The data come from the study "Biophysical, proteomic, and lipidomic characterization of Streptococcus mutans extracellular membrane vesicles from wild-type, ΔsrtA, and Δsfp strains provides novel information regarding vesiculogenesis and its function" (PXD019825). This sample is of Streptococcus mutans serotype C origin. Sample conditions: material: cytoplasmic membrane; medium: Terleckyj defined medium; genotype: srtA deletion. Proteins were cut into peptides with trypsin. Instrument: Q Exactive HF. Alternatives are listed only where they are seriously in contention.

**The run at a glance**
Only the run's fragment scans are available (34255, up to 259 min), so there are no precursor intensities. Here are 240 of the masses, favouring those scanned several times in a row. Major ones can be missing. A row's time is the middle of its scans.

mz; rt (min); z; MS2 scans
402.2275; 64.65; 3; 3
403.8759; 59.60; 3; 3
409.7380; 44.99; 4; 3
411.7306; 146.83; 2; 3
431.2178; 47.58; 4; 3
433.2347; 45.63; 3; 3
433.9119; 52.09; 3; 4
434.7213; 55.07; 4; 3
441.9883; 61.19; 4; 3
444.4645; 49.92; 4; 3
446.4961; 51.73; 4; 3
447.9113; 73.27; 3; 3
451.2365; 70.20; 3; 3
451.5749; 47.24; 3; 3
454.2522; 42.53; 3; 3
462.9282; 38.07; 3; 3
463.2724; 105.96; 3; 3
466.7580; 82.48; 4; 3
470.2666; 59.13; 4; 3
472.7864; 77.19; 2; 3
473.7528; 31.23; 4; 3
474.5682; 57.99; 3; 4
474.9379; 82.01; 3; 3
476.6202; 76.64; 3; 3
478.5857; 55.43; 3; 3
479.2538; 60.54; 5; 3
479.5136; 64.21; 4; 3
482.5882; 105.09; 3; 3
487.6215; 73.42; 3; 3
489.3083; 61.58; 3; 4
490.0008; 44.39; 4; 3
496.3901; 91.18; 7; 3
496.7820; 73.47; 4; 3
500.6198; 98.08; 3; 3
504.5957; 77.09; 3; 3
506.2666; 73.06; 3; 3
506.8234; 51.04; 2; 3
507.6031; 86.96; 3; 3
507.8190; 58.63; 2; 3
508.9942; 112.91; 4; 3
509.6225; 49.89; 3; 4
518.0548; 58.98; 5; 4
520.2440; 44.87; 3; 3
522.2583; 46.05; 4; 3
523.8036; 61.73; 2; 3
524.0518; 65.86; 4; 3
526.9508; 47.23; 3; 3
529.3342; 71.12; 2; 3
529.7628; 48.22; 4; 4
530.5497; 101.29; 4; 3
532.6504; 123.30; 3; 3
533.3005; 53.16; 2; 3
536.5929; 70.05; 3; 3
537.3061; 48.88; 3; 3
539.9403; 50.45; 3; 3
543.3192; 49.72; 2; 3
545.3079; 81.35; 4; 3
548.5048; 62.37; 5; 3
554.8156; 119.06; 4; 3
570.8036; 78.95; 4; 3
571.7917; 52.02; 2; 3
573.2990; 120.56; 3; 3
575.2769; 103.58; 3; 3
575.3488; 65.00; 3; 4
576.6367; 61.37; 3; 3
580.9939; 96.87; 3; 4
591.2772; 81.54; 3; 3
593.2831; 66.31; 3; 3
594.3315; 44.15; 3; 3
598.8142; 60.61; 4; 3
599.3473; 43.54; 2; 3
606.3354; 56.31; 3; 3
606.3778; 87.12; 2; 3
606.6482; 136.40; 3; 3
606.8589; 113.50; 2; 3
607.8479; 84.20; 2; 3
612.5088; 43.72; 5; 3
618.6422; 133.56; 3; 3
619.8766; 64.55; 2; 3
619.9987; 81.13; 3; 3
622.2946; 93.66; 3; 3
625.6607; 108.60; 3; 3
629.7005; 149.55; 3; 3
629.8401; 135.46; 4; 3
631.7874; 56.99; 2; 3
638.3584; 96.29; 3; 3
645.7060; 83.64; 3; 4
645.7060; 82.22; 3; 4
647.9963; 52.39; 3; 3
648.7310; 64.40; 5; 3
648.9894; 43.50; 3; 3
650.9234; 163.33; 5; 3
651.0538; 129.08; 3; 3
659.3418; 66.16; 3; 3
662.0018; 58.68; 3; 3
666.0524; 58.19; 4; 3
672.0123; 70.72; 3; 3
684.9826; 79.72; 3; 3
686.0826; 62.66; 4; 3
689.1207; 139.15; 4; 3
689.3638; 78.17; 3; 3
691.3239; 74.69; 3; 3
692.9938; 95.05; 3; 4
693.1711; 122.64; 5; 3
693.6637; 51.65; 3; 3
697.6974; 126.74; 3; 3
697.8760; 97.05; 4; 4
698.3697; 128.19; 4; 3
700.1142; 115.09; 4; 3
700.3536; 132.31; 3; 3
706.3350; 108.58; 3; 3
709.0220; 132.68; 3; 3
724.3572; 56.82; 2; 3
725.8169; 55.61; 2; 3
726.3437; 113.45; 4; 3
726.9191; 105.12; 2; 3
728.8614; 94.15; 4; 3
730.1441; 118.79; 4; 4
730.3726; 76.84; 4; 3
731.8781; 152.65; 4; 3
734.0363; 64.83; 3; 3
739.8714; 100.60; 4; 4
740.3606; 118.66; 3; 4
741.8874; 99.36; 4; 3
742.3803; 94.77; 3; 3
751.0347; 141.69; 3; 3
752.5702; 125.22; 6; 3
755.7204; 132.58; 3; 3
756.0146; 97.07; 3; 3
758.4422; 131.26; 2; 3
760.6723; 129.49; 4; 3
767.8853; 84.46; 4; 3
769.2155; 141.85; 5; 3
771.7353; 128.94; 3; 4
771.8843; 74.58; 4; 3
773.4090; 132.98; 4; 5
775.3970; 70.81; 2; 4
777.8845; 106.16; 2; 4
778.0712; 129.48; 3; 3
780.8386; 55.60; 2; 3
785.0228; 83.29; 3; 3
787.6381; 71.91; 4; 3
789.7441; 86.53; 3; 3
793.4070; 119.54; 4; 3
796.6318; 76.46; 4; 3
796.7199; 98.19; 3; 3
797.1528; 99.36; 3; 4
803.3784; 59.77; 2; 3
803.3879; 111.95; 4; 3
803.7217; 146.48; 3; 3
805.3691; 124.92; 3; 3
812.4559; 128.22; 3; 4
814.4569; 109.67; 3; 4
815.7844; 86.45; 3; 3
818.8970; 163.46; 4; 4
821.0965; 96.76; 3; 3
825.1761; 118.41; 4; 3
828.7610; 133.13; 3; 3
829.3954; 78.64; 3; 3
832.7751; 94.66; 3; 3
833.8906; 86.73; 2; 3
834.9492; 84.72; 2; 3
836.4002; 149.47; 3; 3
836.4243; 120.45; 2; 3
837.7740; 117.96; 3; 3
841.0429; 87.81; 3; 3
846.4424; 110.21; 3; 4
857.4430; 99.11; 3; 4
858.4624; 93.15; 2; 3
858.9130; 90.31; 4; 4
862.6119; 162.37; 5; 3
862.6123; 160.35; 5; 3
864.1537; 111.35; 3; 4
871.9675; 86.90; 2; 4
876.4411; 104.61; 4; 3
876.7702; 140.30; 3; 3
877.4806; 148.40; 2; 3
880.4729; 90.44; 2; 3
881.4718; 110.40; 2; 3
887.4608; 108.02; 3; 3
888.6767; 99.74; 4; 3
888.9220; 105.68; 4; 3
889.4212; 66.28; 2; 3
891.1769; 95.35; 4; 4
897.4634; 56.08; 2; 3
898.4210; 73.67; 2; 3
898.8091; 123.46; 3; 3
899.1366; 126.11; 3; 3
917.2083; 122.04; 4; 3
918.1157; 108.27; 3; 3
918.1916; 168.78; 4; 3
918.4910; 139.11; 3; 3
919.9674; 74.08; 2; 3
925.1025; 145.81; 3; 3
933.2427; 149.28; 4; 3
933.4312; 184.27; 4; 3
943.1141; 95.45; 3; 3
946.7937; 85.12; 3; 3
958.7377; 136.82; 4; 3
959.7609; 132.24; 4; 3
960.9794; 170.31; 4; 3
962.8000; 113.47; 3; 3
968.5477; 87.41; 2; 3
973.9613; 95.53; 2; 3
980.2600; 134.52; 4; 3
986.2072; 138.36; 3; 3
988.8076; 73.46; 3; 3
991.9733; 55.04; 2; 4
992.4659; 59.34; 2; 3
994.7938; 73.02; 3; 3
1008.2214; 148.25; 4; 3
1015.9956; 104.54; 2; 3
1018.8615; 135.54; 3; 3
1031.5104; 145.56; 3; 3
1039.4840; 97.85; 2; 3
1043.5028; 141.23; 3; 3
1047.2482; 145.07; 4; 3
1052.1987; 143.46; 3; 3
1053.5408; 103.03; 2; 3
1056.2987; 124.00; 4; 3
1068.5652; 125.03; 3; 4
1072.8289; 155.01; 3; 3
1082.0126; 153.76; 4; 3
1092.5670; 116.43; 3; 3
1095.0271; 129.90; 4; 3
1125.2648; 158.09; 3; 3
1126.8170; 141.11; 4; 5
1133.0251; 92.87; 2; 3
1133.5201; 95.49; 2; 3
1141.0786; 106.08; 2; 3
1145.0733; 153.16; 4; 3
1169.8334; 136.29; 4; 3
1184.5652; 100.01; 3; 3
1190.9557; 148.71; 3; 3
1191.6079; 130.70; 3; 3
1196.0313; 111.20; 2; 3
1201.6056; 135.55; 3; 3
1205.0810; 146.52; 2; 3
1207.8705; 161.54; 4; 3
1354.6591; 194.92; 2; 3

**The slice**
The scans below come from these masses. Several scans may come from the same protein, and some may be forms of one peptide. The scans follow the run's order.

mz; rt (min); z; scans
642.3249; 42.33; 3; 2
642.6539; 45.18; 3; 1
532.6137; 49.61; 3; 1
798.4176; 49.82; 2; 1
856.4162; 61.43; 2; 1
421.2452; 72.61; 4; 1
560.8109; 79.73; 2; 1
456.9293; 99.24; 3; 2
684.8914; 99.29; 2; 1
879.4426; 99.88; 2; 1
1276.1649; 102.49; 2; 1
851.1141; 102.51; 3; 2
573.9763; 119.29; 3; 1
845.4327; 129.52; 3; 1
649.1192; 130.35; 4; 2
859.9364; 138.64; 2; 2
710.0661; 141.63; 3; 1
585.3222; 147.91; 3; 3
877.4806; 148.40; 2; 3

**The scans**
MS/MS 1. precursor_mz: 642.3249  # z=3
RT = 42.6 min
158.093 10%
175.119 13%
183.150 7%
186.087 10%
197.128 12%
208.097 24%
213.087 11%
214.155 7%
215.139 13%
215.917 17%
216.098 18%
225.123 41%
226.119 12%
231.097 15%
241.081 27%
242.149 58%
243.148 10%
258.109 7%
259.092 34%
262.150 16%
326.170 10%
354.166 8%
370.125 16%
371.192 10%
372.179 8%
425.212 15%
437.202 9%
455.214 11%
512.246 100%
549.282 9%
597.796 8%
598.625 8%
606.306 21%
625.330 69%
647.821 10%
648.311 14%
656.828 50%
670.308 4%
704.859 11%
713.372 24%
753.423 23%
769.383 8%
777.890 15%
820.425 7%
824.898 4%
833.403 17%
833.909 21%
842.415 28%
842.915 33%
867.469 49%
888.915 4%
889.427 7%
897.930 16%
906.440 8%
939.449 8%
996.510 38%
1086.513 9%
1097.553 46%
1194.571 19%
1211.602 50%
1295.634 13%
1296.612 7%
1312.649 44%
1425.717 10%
Sequences that fit:
  LQEELTNTENKISYSR | 0.99
Protein: LemA family protein (lemA, Q93D94)
Labelled peaks:
- 158.093: y1-NH3
- 175.119: y1
- 197.128: internal LT-H2O
- 213.087: internal TE-H2O
- 214.155: a2
- 215.139: internal LT
- 216.098: internal TN
- 225.123: b2-NH3
- 231.097: internal TE
- 241.081: internal EE-H2O
- 242.149: b2
- 258.109: internal QE
- 259.092: internal EE
- 262.150: y2
- 354.166: b3-NH3
- 371.192: b3
- 372.179: internal EEL
- 425.212: y3
- 512.246: y4
- 549.282: y9^2
- 597.796: y10-NH3^2
- 606.306: y10^2
- 625.330: y5
- 647.821: y11-H2O^2
- 648.311: y11-NH3^2
- 656.828: y11^2
- 704.859: y12-NH3^2
- 713.372: y12^2
- 753.423: y6
- 769.383: y13-NH3^2
- 777.890: y13^2
- 833.403: y14-H2O^2
- 833.909: y14-H2O^2 13C
- 842.415: y14^2
- 842.915: y14^2 13C
- 867.469: y7
- 897.930: y15-NH3^2
- 906.440: y15^2
- 996.510: y8
- 1097.553: y9
- 1194.571: y10-NH3
- 1211.602: y10
- 1295.634: y11-NH3
- 1312.649: y11

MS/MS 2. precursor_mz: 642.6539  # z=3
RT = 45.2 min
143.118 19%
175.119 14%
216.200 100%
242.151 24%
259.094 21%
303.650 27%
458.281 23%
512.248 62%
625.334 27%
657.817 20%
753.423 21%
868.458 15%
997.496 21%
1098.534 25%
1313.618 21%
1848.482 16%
Compared with scan 1, this peptide measures about 0.99 Da heavier. The peaks in common include scan 1's b2, y1, y4, y5 and y6. Shifted by that mass: scan 1's y7 to 868.458, y8 to 997.496, y9 to 1098.534, y11 to 1313.618.
Sequences that fit:
  LQEELTNTEN(deam)KISYSR | 0.98
Protein: LemA family protein (lemA, Q93D94)
Labelled peaks:
- 175.119: y1
- 242.151: b2
- 259.094: internal EE
- 512.248: y4
- 625.334: y5
- 753.423: y6
- 868.458: y7
- 997.496: y8
- 1098.534: y9
- 1313.618: y11

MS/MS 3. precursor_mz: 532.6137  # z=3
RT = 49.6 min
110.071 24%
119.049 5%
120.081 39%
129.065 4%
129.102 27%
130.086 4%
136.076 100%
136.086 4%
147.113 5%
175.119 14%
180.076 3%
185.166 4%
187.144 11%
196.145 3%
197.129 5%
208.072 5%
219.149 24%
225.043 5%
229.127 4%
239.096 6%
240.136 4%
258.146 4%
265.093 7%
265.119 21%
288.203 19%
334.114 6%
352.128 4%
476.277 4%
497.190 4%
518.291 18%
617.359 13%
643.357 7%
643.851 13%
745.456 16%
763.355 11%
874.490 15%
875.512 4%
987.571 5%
Sequences that fit:
  YEQSTLEKVTELR | 0.99
Protein: LemA family protein (lemA, Q93D94)
Labelled peaks:
- 136.076: immonium Y
- 175.119: y1
- 258.146: internal EK
- 265.119: a2
- 288.203: y2
- 518.291: y4
- 617.359: y5
- 643.357: y11-H2O^2
- 643.851: y11-NH3^2
- 745.456: y6
- 874.490: y7
- 987.571: y8

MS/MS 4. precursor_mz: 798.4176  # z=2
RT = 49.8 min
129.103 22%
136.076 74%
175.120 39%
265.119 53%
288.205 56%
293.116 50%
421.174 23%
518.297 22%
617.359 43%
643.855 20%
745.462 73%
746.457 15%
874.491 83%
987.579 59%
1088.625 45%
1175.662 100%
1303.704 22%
The same neutral mass as scan 3, at another charge and at about the same time. Shared peaks include scan 3's y1, y2, y4, y5, y6, y7 and y8.
Sequences that fit:
  YEQSTLEKVTELR | 0.99
Protein: LemA family protein (lemA, Q93D94)
Labelled peaks:
- 136.076: immonium Y
- 175.120: y1
- 265.119: a2
- 288.205: y2
- 293.116: b2
- 421.174: b3
- 518.297: y4
- 617.359: y5
- 643.855: y11-NH3^2
- 745.462: y6
- 874.491: y7
- 987.579: y8
- 1088.625: y9
- 1175.662: y10
- 1303.704: y11

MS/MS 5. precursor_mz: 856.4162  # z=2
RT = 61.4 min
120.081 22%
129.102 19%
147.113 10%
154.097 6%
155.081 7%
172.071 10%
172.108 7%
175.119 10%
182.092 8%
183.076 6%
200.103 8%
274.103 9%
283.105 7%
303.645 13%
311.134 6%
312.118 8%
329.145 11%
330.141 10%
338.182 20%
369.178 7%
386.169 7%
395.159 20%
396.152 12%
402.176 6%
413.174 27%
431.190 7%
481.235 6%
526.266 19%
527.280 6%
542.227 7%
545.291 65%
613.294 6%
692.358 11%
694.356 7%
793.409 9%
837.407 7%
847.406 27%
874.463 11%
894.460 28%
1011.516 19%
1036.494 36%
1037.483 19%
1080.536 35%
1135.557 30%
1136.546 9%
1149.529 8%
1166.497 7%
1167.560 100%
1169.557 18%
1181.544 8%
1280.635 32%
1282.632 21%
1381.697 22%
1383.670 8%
Sequences that fit:
  QAETFVNETFPTAEK | 0.99
Protein: RNA-binding transcriptional accessory protein (IGS65_004305, A0AAX1K4J3)
Labelled peaks:
- 120.081: immonium F
- 129.102: y1-H2O
- 147.113: y1
- 172.108: a2
- 182.092: b2-H2O
- 183.076: b2-NH3
- 200.103: b2
- 311.134: b3-H2O
- 312.118: b3-NH3
- 329.145: b3
- 527.280: y5-H2O
- 545.291: y5
- 692.358: y6
- 793.409: y7
- 847.406: p-H2O^2
- 1036.494: y9
- 1135.557: y10
- 1149.529: b10-H2O
- 1282.632: y11
- 1383.670: y12
Probable co-eluting peptide: GSNATISGESLNLEYR (2+), giving y1 175.119, b4 330.141, y2 338.182, b5 431.190, y5 694.356, y7 894.460, y9 1080.536, y10 1167.560, y12 1381.697

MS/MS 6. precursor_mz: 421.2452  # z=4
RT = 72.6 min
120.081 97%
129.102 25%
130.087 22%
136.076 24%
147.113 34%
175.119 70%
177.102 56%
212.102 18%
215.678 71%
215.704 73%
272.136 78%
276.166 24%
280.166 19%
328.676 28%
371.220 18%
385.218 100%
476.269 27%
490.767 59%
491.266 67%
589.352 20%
Sequences that fit:
  RRN(deam)DLIPNLLETVK | 0.95
Protein: LemA family protein (lemA, Q93D94)
Labelled peaks:
- 129.102: y1-H2O
- 130.087: y1-NH3
- 147.113: y1
- 272.136: b4^2
- 328.676: b5^2
- 385.218: b6^2
- 476.269: y4
- 490.767: b8^2
- 491.266: b8^2 13C
- 589.352: y5

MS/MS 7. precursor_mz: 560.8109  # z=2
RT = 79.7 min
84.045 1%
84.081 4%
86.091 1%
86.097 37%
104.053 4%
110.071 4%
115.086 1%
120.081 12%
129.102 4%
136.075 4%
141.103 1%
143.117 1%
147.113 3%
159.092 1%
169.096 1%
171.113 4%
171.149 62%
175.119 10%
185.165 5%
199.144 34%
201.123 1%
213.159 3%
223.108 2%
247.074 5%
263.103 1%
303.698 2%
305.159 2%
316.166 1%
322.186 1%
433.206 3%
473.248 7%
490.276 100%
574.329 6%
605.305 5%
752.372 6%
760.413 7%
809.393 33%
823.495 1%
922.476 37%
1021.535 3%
Sequences that fit:
  VVLGFDPAFR | 0.99
Protein: RNA-binding transcriptional accessory protein (IGS65_004305, A0AAX1K4J3)
Labelled peaks:
- 86.097: immonium L/I
- 120.081: immonium F
- 141.103: internal PA-CO
- 143.117: internal LG-CO
- 169.096: internal PA
- 171.113: internal LG
- 171.149: a2
- 175.119: y1
- 185.165: internal VL-CO
- 199.144: b2
- 213.159: internal VL
- 263.103: internal FD
- 305.159: y2-NH3
- 316.166: internal PAF
- 322.186: y2
- 433.206: internal LGFD
- 473.248: y4-NH3
- 490.276: y4
- 605.305: y5
- 752.372: y6
- 809.393: y7
- 922.476: y8

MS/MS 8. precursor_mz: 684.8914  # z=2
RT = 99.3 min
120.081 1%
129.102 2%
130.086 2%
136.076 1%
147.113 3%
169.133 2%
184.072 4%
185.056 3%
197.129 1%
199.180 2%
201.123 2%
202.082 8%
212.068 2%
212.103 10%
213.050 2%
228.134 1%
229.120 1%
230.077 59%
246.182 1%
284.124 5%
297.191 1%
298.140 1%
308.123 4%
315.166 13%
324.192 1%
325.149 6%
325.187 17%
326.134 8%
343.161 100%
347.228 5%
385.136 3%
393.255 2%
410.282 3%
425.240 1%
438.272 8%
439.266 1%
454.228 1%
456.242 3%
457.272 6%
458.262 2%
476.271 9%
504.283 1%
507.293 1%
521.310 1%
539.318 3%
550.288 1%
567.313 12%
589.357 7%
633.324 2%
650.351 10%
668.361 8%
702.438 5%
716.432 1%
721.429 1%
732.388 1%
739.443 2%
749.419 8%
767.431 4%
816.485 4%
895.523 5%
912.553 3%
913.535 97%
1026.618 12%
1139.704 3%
Compared with scan 6, this peptide measures about 313.18 Da lighter. The peaks in common include scan 6's y1, y4 and y5.
Sequences that fit:
  NDLIPNLLETVK | 0.99
Protein: LemA family protein (lemA, Q93D94)
Labelled peaks:
- 129.102: y1-H2O
- 130.086: y1-NH3
- 147.113: y1
- 201.123: internal TV
- 202.082: a2
- 212.068: b2-H2O
- 212.103: internal PN
- 213.050: b2-NH3
- 228.134: internal NL
- 229.120: internal DL
- 230.077: b2
- 246.182: y2
- 315.166: a3
- 325.149: b3-H2O
- 325.187: internal IPN
- 326.134: b3-NH3
- 343.161: b3
- 347.228: y3
- 438.272: internal LIPN
- 456.242: b4
- 457.272: y8^2
- 458.262: y4-H2O
- 476.271: y4
- 567.313: internal PNLLE
- 589.357: y5
- 668.361: internal PNLLET
- 702.438: y6
- 816.485: y7
- 895.523: y8-H2O
- 913.535: y8
- 1026.618: y9
- 1139.704: y10

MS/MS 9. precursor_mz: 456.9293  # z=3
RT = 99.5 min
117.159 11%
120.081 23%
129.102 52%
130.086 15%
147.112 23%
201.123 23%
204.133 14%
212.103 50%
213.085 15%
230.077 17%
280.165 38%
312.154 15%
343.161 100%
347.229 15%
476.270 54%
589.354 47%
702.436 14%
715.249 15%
The same neutral mass as scan 8, in a different charge state and at about the same time. Recurring here: scan 8's b2, b3, y1, y3, y4, y5 and y6.
Sequences that fit:
  NDLIPNLLETVK | 0.99
Protein: LemA family protein (lemA, Q93D94)
Labelled peaks:
- 129.102: y1-H2O
- 130.086: y1-NH3
- 147.112: y1
- 201.123: internal TV
- 212.103: internal PN
- 230.077: b2
- 343.161: b3
- 347.229: y3
- 476.270: y4
- 589.354: y5
- 702.436: y6

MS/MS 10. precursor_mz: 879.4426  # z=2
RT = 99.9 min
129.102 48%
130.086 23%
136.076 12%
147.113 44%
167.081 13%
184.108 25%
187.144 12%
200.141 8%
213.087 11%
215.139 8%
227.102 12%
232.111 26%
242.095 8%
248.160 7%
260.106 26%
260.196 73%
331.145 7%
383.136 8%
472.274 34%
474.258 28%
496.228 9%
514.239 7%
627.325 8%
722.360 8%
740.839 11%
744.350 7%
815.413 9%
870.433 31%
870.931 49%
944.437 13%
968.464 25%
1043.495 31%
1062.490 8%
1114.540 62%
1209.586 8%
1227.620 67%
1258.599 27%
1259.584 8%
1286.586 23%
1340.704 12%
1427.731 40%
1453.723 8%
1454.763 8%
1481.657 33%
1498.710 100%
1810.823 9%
Sequences that fit:
  QMASILAVAESYPDLK and a sodium ion in place of a proton (+21.982 Da), position not fixed by the fragments | 0.90
Protein: LemA family protein (lemA, Q93D94)
Labelled peaks:
- 129.102: y1-H2O
- 130.086: y1-NH3
- 136.076: immonium Y
- 147.113: y1
- 213.087: internal PD
- 232.111: a2
- 242.095: b2-H2O
- 260.106: b2
- 260.196: y2
- 331.145: b3
- 472.274: y4
- 514.239: b5-NH3
- 627.325: b6-NH3
- 722.360: y6
- 815.413: y15^2
- 870.433: p-H2O^2
- 870.931: p-NH3^2
- 944.437: y8
- 1043.495: y9
- 1114.540: y10
- 1227.620: y11
- 1286.586: b12
- 1340.704: y12
- 1427.731: y13
- 1481.657: b14-NH3
- 1498.710: b14

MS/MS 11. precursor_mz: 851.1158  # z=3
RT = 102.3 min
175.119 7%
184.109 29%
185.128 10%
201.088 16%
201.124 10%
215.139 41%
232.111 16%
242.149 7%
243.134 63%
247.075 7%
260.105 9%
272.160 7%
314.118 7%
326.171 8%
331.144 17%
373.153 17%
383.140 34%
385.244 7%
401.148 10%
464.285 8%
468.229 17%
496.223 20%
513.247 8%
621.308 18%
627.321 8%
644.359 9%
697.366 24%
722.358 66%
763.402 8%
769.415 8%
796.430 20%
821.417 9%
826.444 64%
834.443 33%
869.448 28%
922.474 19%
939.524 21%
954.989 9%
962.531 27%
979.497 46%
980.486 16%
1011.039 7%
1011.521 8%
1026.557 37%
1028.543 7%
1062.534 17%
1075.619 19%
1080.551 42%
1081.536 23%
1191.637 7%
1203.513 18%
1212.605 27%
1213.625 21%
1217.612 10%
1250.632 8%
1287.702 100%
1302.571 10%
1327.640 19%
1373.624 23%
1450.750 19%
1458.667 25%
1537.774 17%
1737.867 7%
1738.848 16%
Relative to scan 10, this peptide measures about 793.45 Da heavier. The peaks in common include that scan's b2 and b3. Shifted by that mass: scan 10's y8 to 1737.867 (y15 here).
Sequences that fit:
  QMASILAVAESYPDLKANQNFLK | 0.99
Protein: LemA family protein (lemA, Q93D94)
Labelled peaks:
- 232.111: a2
- 242.149: internal AVA
- 260.105: b2
- 272.160: internal ASI
- 314.118: b3-NH3
- 326.171: internal PDL
- 331.144: b3
- 385.244: internal ASIL
- 401.148: b4-NH3
- 513.247: b5-H2O
- 627.321: b6-NH3
- 644.359: y11^2
- 697.366: b7-H2O
- 763.402: y6
- 769.415: y13^2
- 796.430: b8-H2O
- 834.443: y7
- 869.448: y15^2
- 962.531: y8
- 1011.039: y18^2
- 1075.619: y9
- 1287.702: y11
- 1450.750: y12
- 1458.667: b14-H2O
- 1537.774: y13
- 1737.867: y15
Probable co-eluting peptide: GEWFLFDHNGVAVTGTVTFNGQR (3+), giving y1 175.119, y5 621.308, y6 722.358, y7 821.417, y8 922.474, b10 1203.513, b12 1373.624

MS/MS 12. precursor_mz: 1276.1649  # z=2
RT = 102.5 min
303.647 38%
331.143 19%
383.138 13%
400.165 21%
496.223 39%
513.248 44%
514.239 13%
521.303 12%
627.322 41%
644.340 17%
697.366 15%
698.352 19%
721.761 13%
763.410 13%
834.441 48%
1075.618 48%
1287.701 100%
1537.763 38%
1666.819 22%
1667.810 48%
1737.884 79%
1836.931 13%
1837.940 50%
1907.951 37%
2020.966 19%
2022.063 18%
The same neutral mass as scan 11, at another charge and at about the same time. Shared peaks include scan 11's b3, y6, y7, y9, y11, y13 and y15.
Sequences that fit:
  QMASILAVAESYPDLKANQNFLK | 0.90
Protein: LemA family protein (lemA, Q93D94)
Labelled peaks:
- 331.143: b3
- 400.165: b4-H2O
- 513.248: b5-H2O
- 514.239: b5-NH3
- 521.303: y4
- 627.322: b6-NH3
- 644.340: b6
- 697.366: b7-H2O
- 698.352: b7-NH3
- 763.410: y6
- 834.441: y7
- 1075.618: y9
- 1287.701: y11
- 1537.763: y13
- 1666.819: y14
- 1737.884: y15
- 1836.931: y16
- 1907.951: y17

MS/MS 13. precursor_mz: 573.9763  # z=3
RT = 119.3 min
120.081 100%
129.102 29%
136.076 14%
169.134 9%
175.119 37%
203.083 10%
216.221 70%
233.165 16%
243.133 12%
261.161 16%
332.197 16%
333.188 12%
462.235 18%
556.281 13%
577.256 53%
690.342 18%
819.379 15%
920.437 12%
Sequences that fit:
  LFALLEITELDESAR | 0.99
Protein: RNA-binding transcriptional accessory protein (IGS65_004305, A0AAX1K4J3)
Labelled peaks:
- 120.081: immonium F
- 175.119: y1
- 233.165: a2
- 243.133: internal LE
- 261.161: b2
- 332.197: b3
- 333.188: y3
- 462.235: y4
- 577.256: y5
- 690.342: y6
- 819.379: y7
- 920.437: y8

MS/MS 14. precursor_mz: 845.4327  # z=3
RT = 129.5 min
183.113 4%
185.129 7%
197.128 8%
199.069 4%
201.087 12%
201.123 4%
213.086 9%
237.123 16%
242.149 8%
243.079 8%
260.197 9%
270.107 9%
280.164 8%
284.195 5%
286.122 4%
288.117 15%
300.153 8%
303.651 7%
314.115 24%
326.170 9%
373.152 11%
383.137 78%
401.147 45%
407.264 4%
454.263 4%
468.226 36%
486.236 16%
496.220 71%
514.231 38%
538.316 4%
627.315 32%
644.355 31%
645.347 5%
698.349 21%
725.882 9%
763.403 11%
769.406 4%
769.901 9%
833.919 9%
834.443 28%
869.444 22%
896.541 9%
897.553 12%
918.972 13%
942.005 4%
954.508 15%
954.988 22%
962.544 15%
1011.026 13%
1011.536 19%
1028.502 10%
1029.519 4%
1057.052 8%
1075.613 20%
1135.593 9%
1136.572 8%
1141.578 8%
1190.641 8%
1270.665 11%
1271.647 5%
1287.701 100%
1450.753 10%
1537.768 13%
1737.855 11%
Compared with scan 12, the neutral mass is about 17.04 Da lighter. The peaks in common include that scan's y6, y7, y9, y11 and y15. Moved by the same mass: scan 12's b6 to 627.315.
Sequences that fit:
  (pyro)-QMASILAVAESYPDLKANQNFLK | 0.99
Protein: LemA family protein (lemA, Q93D94)
Labelled peaks:
- 183.113: internal SI-H2O
- 185.129: internal LA
- 201.087: internal AE
- 201.123: internal SI
- 213.086: internal PD
- 242.149: internal AVA
- 243.079: b2
- 260.197: y2
- 270.107: internal AES-H2O
- 284.195: internal LAV
- 286.122: a3
- 288.117: internal AES
- 300.153: internal VAE
- 314.115: b3
- 326.170: internal PDL
- 373.152: a4
- 383.137: b4-H2O
- 401.147: b4
- 407.264: y3
- 454.263: internal PDLK
- 486.236: a5
- 496.220: b5-H2O
- 514.231: b5
- 538.316: y9^2
- 627.315: b6
- 644.355: y11^2
- 698.349: b7
- 725.882: y12^2
- 763.403: y6
- 769.406: y13^2
- 833.919: y14^2
- 834.443: y7
- 869.444: y15^2
- 918.972: y16^2
- 954.508: y17^2
- 962.544: y8
- 1011.026: y18^2
- 1011.536: y18^2 13C
- 1075.613: y9
- 1190.641: y10
- 1270.665: y11-NH3
- 1287.701: y11
- 1450.753: y12
- 1737.855: y15

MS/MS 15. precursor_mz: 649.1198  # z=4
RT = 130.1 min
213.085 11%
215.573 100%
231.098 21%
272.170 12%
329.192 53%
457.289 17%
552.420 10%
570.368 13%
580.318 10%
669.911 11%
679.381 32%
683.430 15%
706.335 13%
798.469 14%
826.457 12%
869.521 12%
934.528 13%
Sequences that fit:
  VATEVNLGQETLKDIIADLLKPGR | 0.90
Protein: RNA-binding transcriptional accessory protein (IGS65_004305, A0AAX1K4J3)
Labelled peaks:
- 329.192: y3
- 457.289: y4
- 570.368: y5
- 669.911: y12^2
- 798.469: y7
- 869.521: y8

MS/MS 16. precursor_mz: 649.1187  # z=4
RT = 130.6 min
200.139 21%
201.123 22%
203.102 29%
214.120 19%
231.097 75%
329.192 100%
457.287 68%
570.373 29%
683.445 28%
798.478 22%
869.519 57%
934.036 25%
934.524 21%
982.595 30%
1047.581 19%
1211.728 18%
The same precursor as scan 15. Shared peaks include scan 15's y3, y4, y5, y7 and y8.
Sequences that fit:
  VATEVNLGQETLKDIIADLLKPGR | 0.90
Protein: RNA-binding transcriptional accessory protein (IGS65_004305, A0AAX1K4J3)
Labelled peaks:
- 203.102: internal TE-CO
- 231.097: internal TE
- 329.192: y3
- 457.287: y4
- 570.373: y5
- 683.445: y6
- 798.478: y7
- 869.519: y8
- 934.036: y17^2
- 982.595: y9
- 1047.581: y19^2

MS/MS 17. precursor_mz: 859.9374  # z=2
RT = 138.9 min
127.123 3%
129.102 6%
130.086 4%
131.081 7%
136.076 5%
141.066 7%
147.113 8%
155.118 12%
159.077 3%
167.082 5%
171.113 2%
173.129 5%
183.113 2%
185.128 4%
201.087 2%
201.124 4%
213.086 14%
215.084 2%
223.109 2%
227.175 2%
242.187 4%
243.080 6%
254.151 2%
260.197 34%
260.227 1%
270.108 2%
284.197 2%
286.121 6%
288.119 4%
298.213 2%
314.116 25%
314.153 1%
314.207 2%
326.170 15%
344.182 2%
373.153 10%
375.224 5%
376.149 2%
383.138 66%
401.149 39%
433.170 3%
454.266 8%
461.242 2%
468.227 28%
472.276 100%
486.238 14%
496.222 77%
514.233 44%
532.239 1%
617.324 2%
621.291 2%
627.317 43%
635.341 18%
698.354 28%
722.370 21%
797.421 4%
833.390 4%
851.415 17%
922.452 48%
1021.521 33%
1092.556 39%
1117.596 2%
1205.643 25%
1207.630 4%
Compared with scan 14, the neutral mass is about 815.42 Da lighter. Shared peaks include that scan's b2, b3, b4, b5, b6, b7 and y2. Moved by the same mass: scan 14's y10 to 375.224 (y3 here), y11 to 472.276 (y4 here), y12 to 635.341 (y5 here), y15 to 922.452 (y8 here).
Sequences that fit:
  (pyro)-QMASILAVAESYPDLK | 0.99
Protein: LemA family protein (lemA, Q93D94)
Labelled peaks:
- 129.102: y1-H2O
- 130.086: y1-NH3
- 131.081: internal AS-CO
- 136.076: immonium Y
- 141.066: internal AS-H2O
- 147.113: y1
- 159.077: internal AS
- 171.113: internal AV
- 173.129: internal SI-CO
- 183.113: internal SI-H2O
- 185.128: internal LA
- 201.087: internal AE
- 201.124: internal SI
- 213.086: internal PD
- 215.084: a2
- 227.175: internal IL
- 242.187: y2-H2O
- 243.080: b2
- 260.197: y2
- 270.108: internal AES-H2O
- 284.197: internal LAV
- 286.121: a3
- 288.119: internal AES
- 298.213: internal ILA
- 314.116: b3
- 314.207: internal SIL
- 326.170: internal PDL
- 373.153: a4
- 375.224: y3
- 376.149: internal YPD
- 383.138: b4-H2O
- 401.149: b4
- 454.266: y4-H2O
- 472.276: y4
- 486.238: a5
- 496.222: b5-H2O
- 514.233: b5
- 617.324: y5-H2O
- 627.317: b6
- 635.341: y5
- 698.354: b7
- 722.370: y6
- 797.421: b8
- 851.415: y7
- 922.452: y8
- 1021.521: y9
- 1092.556: y10
- 1205.643: y11

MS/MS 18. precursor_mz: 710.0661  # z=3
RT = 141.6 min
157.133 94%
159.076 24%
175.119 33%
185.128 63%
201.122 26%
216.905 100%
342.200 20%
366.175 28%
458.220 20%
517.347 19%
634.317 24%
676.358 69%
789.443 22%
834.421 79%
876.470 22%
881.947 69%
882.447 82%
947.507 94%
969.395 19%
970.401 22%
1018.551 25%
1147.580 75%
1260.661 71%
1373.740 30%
Sequences that fit:
  ALTGAIDILIEALSDDTKLR | 0.90
Protein: RNA-binding transcriptional accessory protein (IGS65_004305, A0AAX1K4J3)
Labelled peaks:
- 157.133: a2
- 159.076: internal TG
- 175.119: y1
- 185.128: b2
- 201.122: internal LS
- 342.200: internal IDI
- 517.347: y4
- 834.421: y7
- 947.507: y8
- 1018.551: y9
- 1147.580: y10
- 1260.661: y11
- 1373.740: y12

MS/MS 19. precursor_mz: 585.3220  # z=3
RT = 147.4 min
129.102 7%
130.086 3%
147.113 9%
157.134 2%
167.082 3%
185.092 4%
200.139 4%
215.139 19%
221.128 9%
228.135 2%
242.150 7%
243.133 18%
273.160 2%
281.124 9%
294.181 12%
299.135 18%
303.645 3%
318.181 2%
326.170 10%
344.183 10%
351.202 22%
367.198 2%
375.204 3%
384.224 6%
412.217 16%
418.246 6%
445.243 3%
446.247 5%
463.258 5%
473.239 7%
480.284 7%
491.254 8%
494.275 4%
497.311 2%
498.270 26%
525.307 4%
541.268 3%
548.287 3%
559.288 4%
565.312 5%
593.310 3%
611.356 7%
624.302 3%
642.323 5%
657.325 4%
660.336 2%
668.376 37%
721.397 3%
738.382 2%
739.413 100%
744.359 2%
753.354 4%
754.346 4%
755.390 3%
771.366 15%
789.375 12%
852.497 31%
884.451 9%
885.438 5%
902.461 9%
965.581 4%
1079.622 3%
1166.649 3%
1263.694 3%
Sequences that fit:
  LETFPSNLIAGLFGFK | 0.99
Protein: LemA family protein (lemA, Q93D94)
Labelled peaks:
- 129.102: y1-H2O
- 130.086: y1-NH3
- 147.113: y1
- 167.082: internal PS-H2O
- 185.092: internal PS
- 200.139: internal NL-CO
- 215.139: a2
- 228.135: internal NL
- 242.150: internal IAG
- 243.133: b2
- 281.124: internal PSN-H2O
- 294.181: y2
- 299.135: internal PSN
- 318.181: internal GLF
- 326.170: b3-H2O
- 344.183: b3
- 351.202: y3
- 375.204: internal GLFG
- 412.217: internal PSNL
- 473.239: b4-H2O
- 491.254: b4
- 498.270: y4
- 611.356: y5
- 657.325: b6-H2O
- 668.376: y6
- 739.413: y7
- 771.366: b7-H2O
- 789.375: b7
- 852.497: y8
- 884.451: b8-H2O
- 885.438: b8-NH3
- 902.461: b8
- 965.581: y9
- 1079.622: y10
- 1166.649: y11

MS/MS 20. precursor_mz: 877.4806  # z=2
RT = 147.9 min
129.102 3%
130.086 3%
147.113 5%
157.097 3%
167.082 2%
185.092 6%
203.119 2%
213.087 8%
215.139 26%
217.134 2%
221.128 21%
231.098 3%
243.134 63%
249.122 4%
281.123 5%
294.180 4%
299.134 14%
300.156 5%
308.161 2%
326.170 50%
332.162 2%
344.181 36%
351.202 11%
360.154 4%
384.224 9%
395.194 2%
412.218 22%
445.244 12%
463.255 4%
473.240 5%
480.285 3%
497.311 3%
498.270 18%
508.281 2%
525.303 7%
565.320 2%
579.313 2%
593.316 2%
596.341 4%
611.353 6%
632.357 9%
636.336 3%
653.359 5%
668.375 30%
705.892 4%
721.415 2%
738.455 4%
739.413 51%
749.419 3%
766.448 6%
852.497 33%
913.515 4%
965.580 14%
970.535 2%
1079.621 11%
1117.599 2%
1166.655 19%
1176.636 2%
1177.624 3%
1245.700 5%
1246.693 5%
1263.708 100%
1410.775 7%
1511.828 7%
Same neutral mass as scan 19, at another charge and at about the same time. The peaks in common include scan 19's y4, y5, y6, y7, y8, y9, y10 and y11.
Sequences that fit:
  LETFPSNLIAGLFGFK | 0.99
Protein: LemA family protein (lemA, Q93D94)
Labelled peaks:
- 129.102: y1-H2O
- 130.086: y1-NH3
- 147.113: y1
- 157.097: internal PS-CO
- 167.082: internal PS-H2O
- 185.092: internal PS
- 213.087: internal ET-H2O
- 215.139: a2
- 221.128: internal TF-CO
- 231.098: internal ET
- 243.134: b2
- 249.122: internal TF
- 281.123: internal PSN-H2O
- 294.180: y2
- 299.134: internal PSN
- 326.170: b3-H2O
- 332.162: internal FPS
- 344.181: b3
- 351.202: y3
- 412.218: internal PSNL
- 473.240: b4-H2O
- 498.270: y4
- 525.303: internal PSNLI
- 596.341: internal PSNLIA
- 611.353: y5
- 632.357: y12^2
- 668.375: y6
- 705.892: y13^2
- 739.413: y7
- 852.497: y8
- 965.580: y9
- 1079.621: y10
- 1166.655: y11
- 1245.700: y12-H2O
- 1246.693: y12-H2O 13C
- 1263.708: y12
- 1410.775: y13
- 1511.828: y14

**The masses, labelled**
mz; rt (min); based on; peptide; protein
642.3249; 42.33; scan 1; LQEELTNTENKISYSR; lemA
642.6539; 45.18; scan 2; LQEELTNTEN(deam)KISYSR; lemA
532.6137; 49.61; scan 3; YEQSTLEKVTELR; lemA
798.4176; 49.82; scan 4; YEQSTLEKVTELR; lemA
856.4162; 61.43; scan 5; QAETFVNETFPTAEK; RNA-binding transcriptional accessory protein (A0AAX1K4J3)
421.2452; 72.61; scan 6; RRN(deam)DLIPNLLETVK; lemA
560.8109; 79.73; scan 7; VVLGFDPAFR; RNA-binding transcriptional accessory protein (A0AAX1K4J3)
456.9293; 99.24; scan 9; NDLIPNLLETVK; lemA
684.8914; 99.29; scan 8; NDLIPNLLETVK; lemA
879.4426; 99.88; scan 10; QMASILAVAESYPDLK, carrying a sodium ion in place of a proton (+21.982 Da) at an undetermined site; lemA
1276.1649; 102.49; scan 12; QMASILAVAESYPDLKANQNFLK; lemA
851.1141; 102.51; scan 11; QMASILAVAESYPDLKANQNFLK; lemA
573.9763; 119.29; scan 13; LFALLEITELDESAR; RNA-binding transcriptional accessory protein (A0AAX1K4J3)
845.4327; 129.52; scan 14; (pyro)-QMASILAVAESYPDLKANQNFLK; lemA
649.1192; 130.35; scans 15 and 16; VATEVNLGQETLKDIIADLLKPGR; RNA-binding transcriptional accessory protein (A0AAX1K4J3)
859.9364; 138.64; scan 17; (pyro)-QMASILAVAESYPDLK; lemA
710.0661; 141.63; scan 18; ALTGAIDILIEALSDDTKLR; RNA-binding transcriptional accessory protein (A0AAX1K4J3)
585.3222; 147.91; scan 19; LETFPSNLIAGLFGFK; lemA
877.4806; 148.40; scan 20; LETFPSNLIAGLFGFK; lemA

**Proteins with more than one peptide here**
- Scans 1, 2, 3, 4, 6, 8, 9, 10, 11, 12, 14, 17, 19 and 20: 7 peptides of LemA family protein (lemA, Q93D94). These scans cover residues 44-57, 62-74, 96-134 and 148-163 of its 186 residues.
- Scans 5, 7, 13, 15, 16 and 18: 5 peptides of RNA-binding transcriptional accessory protein (IGS65_004305, A0AAX1K4J3). These scans cover residues 137-171, 308-317, 561-575 and 586-609 of its 708 residues.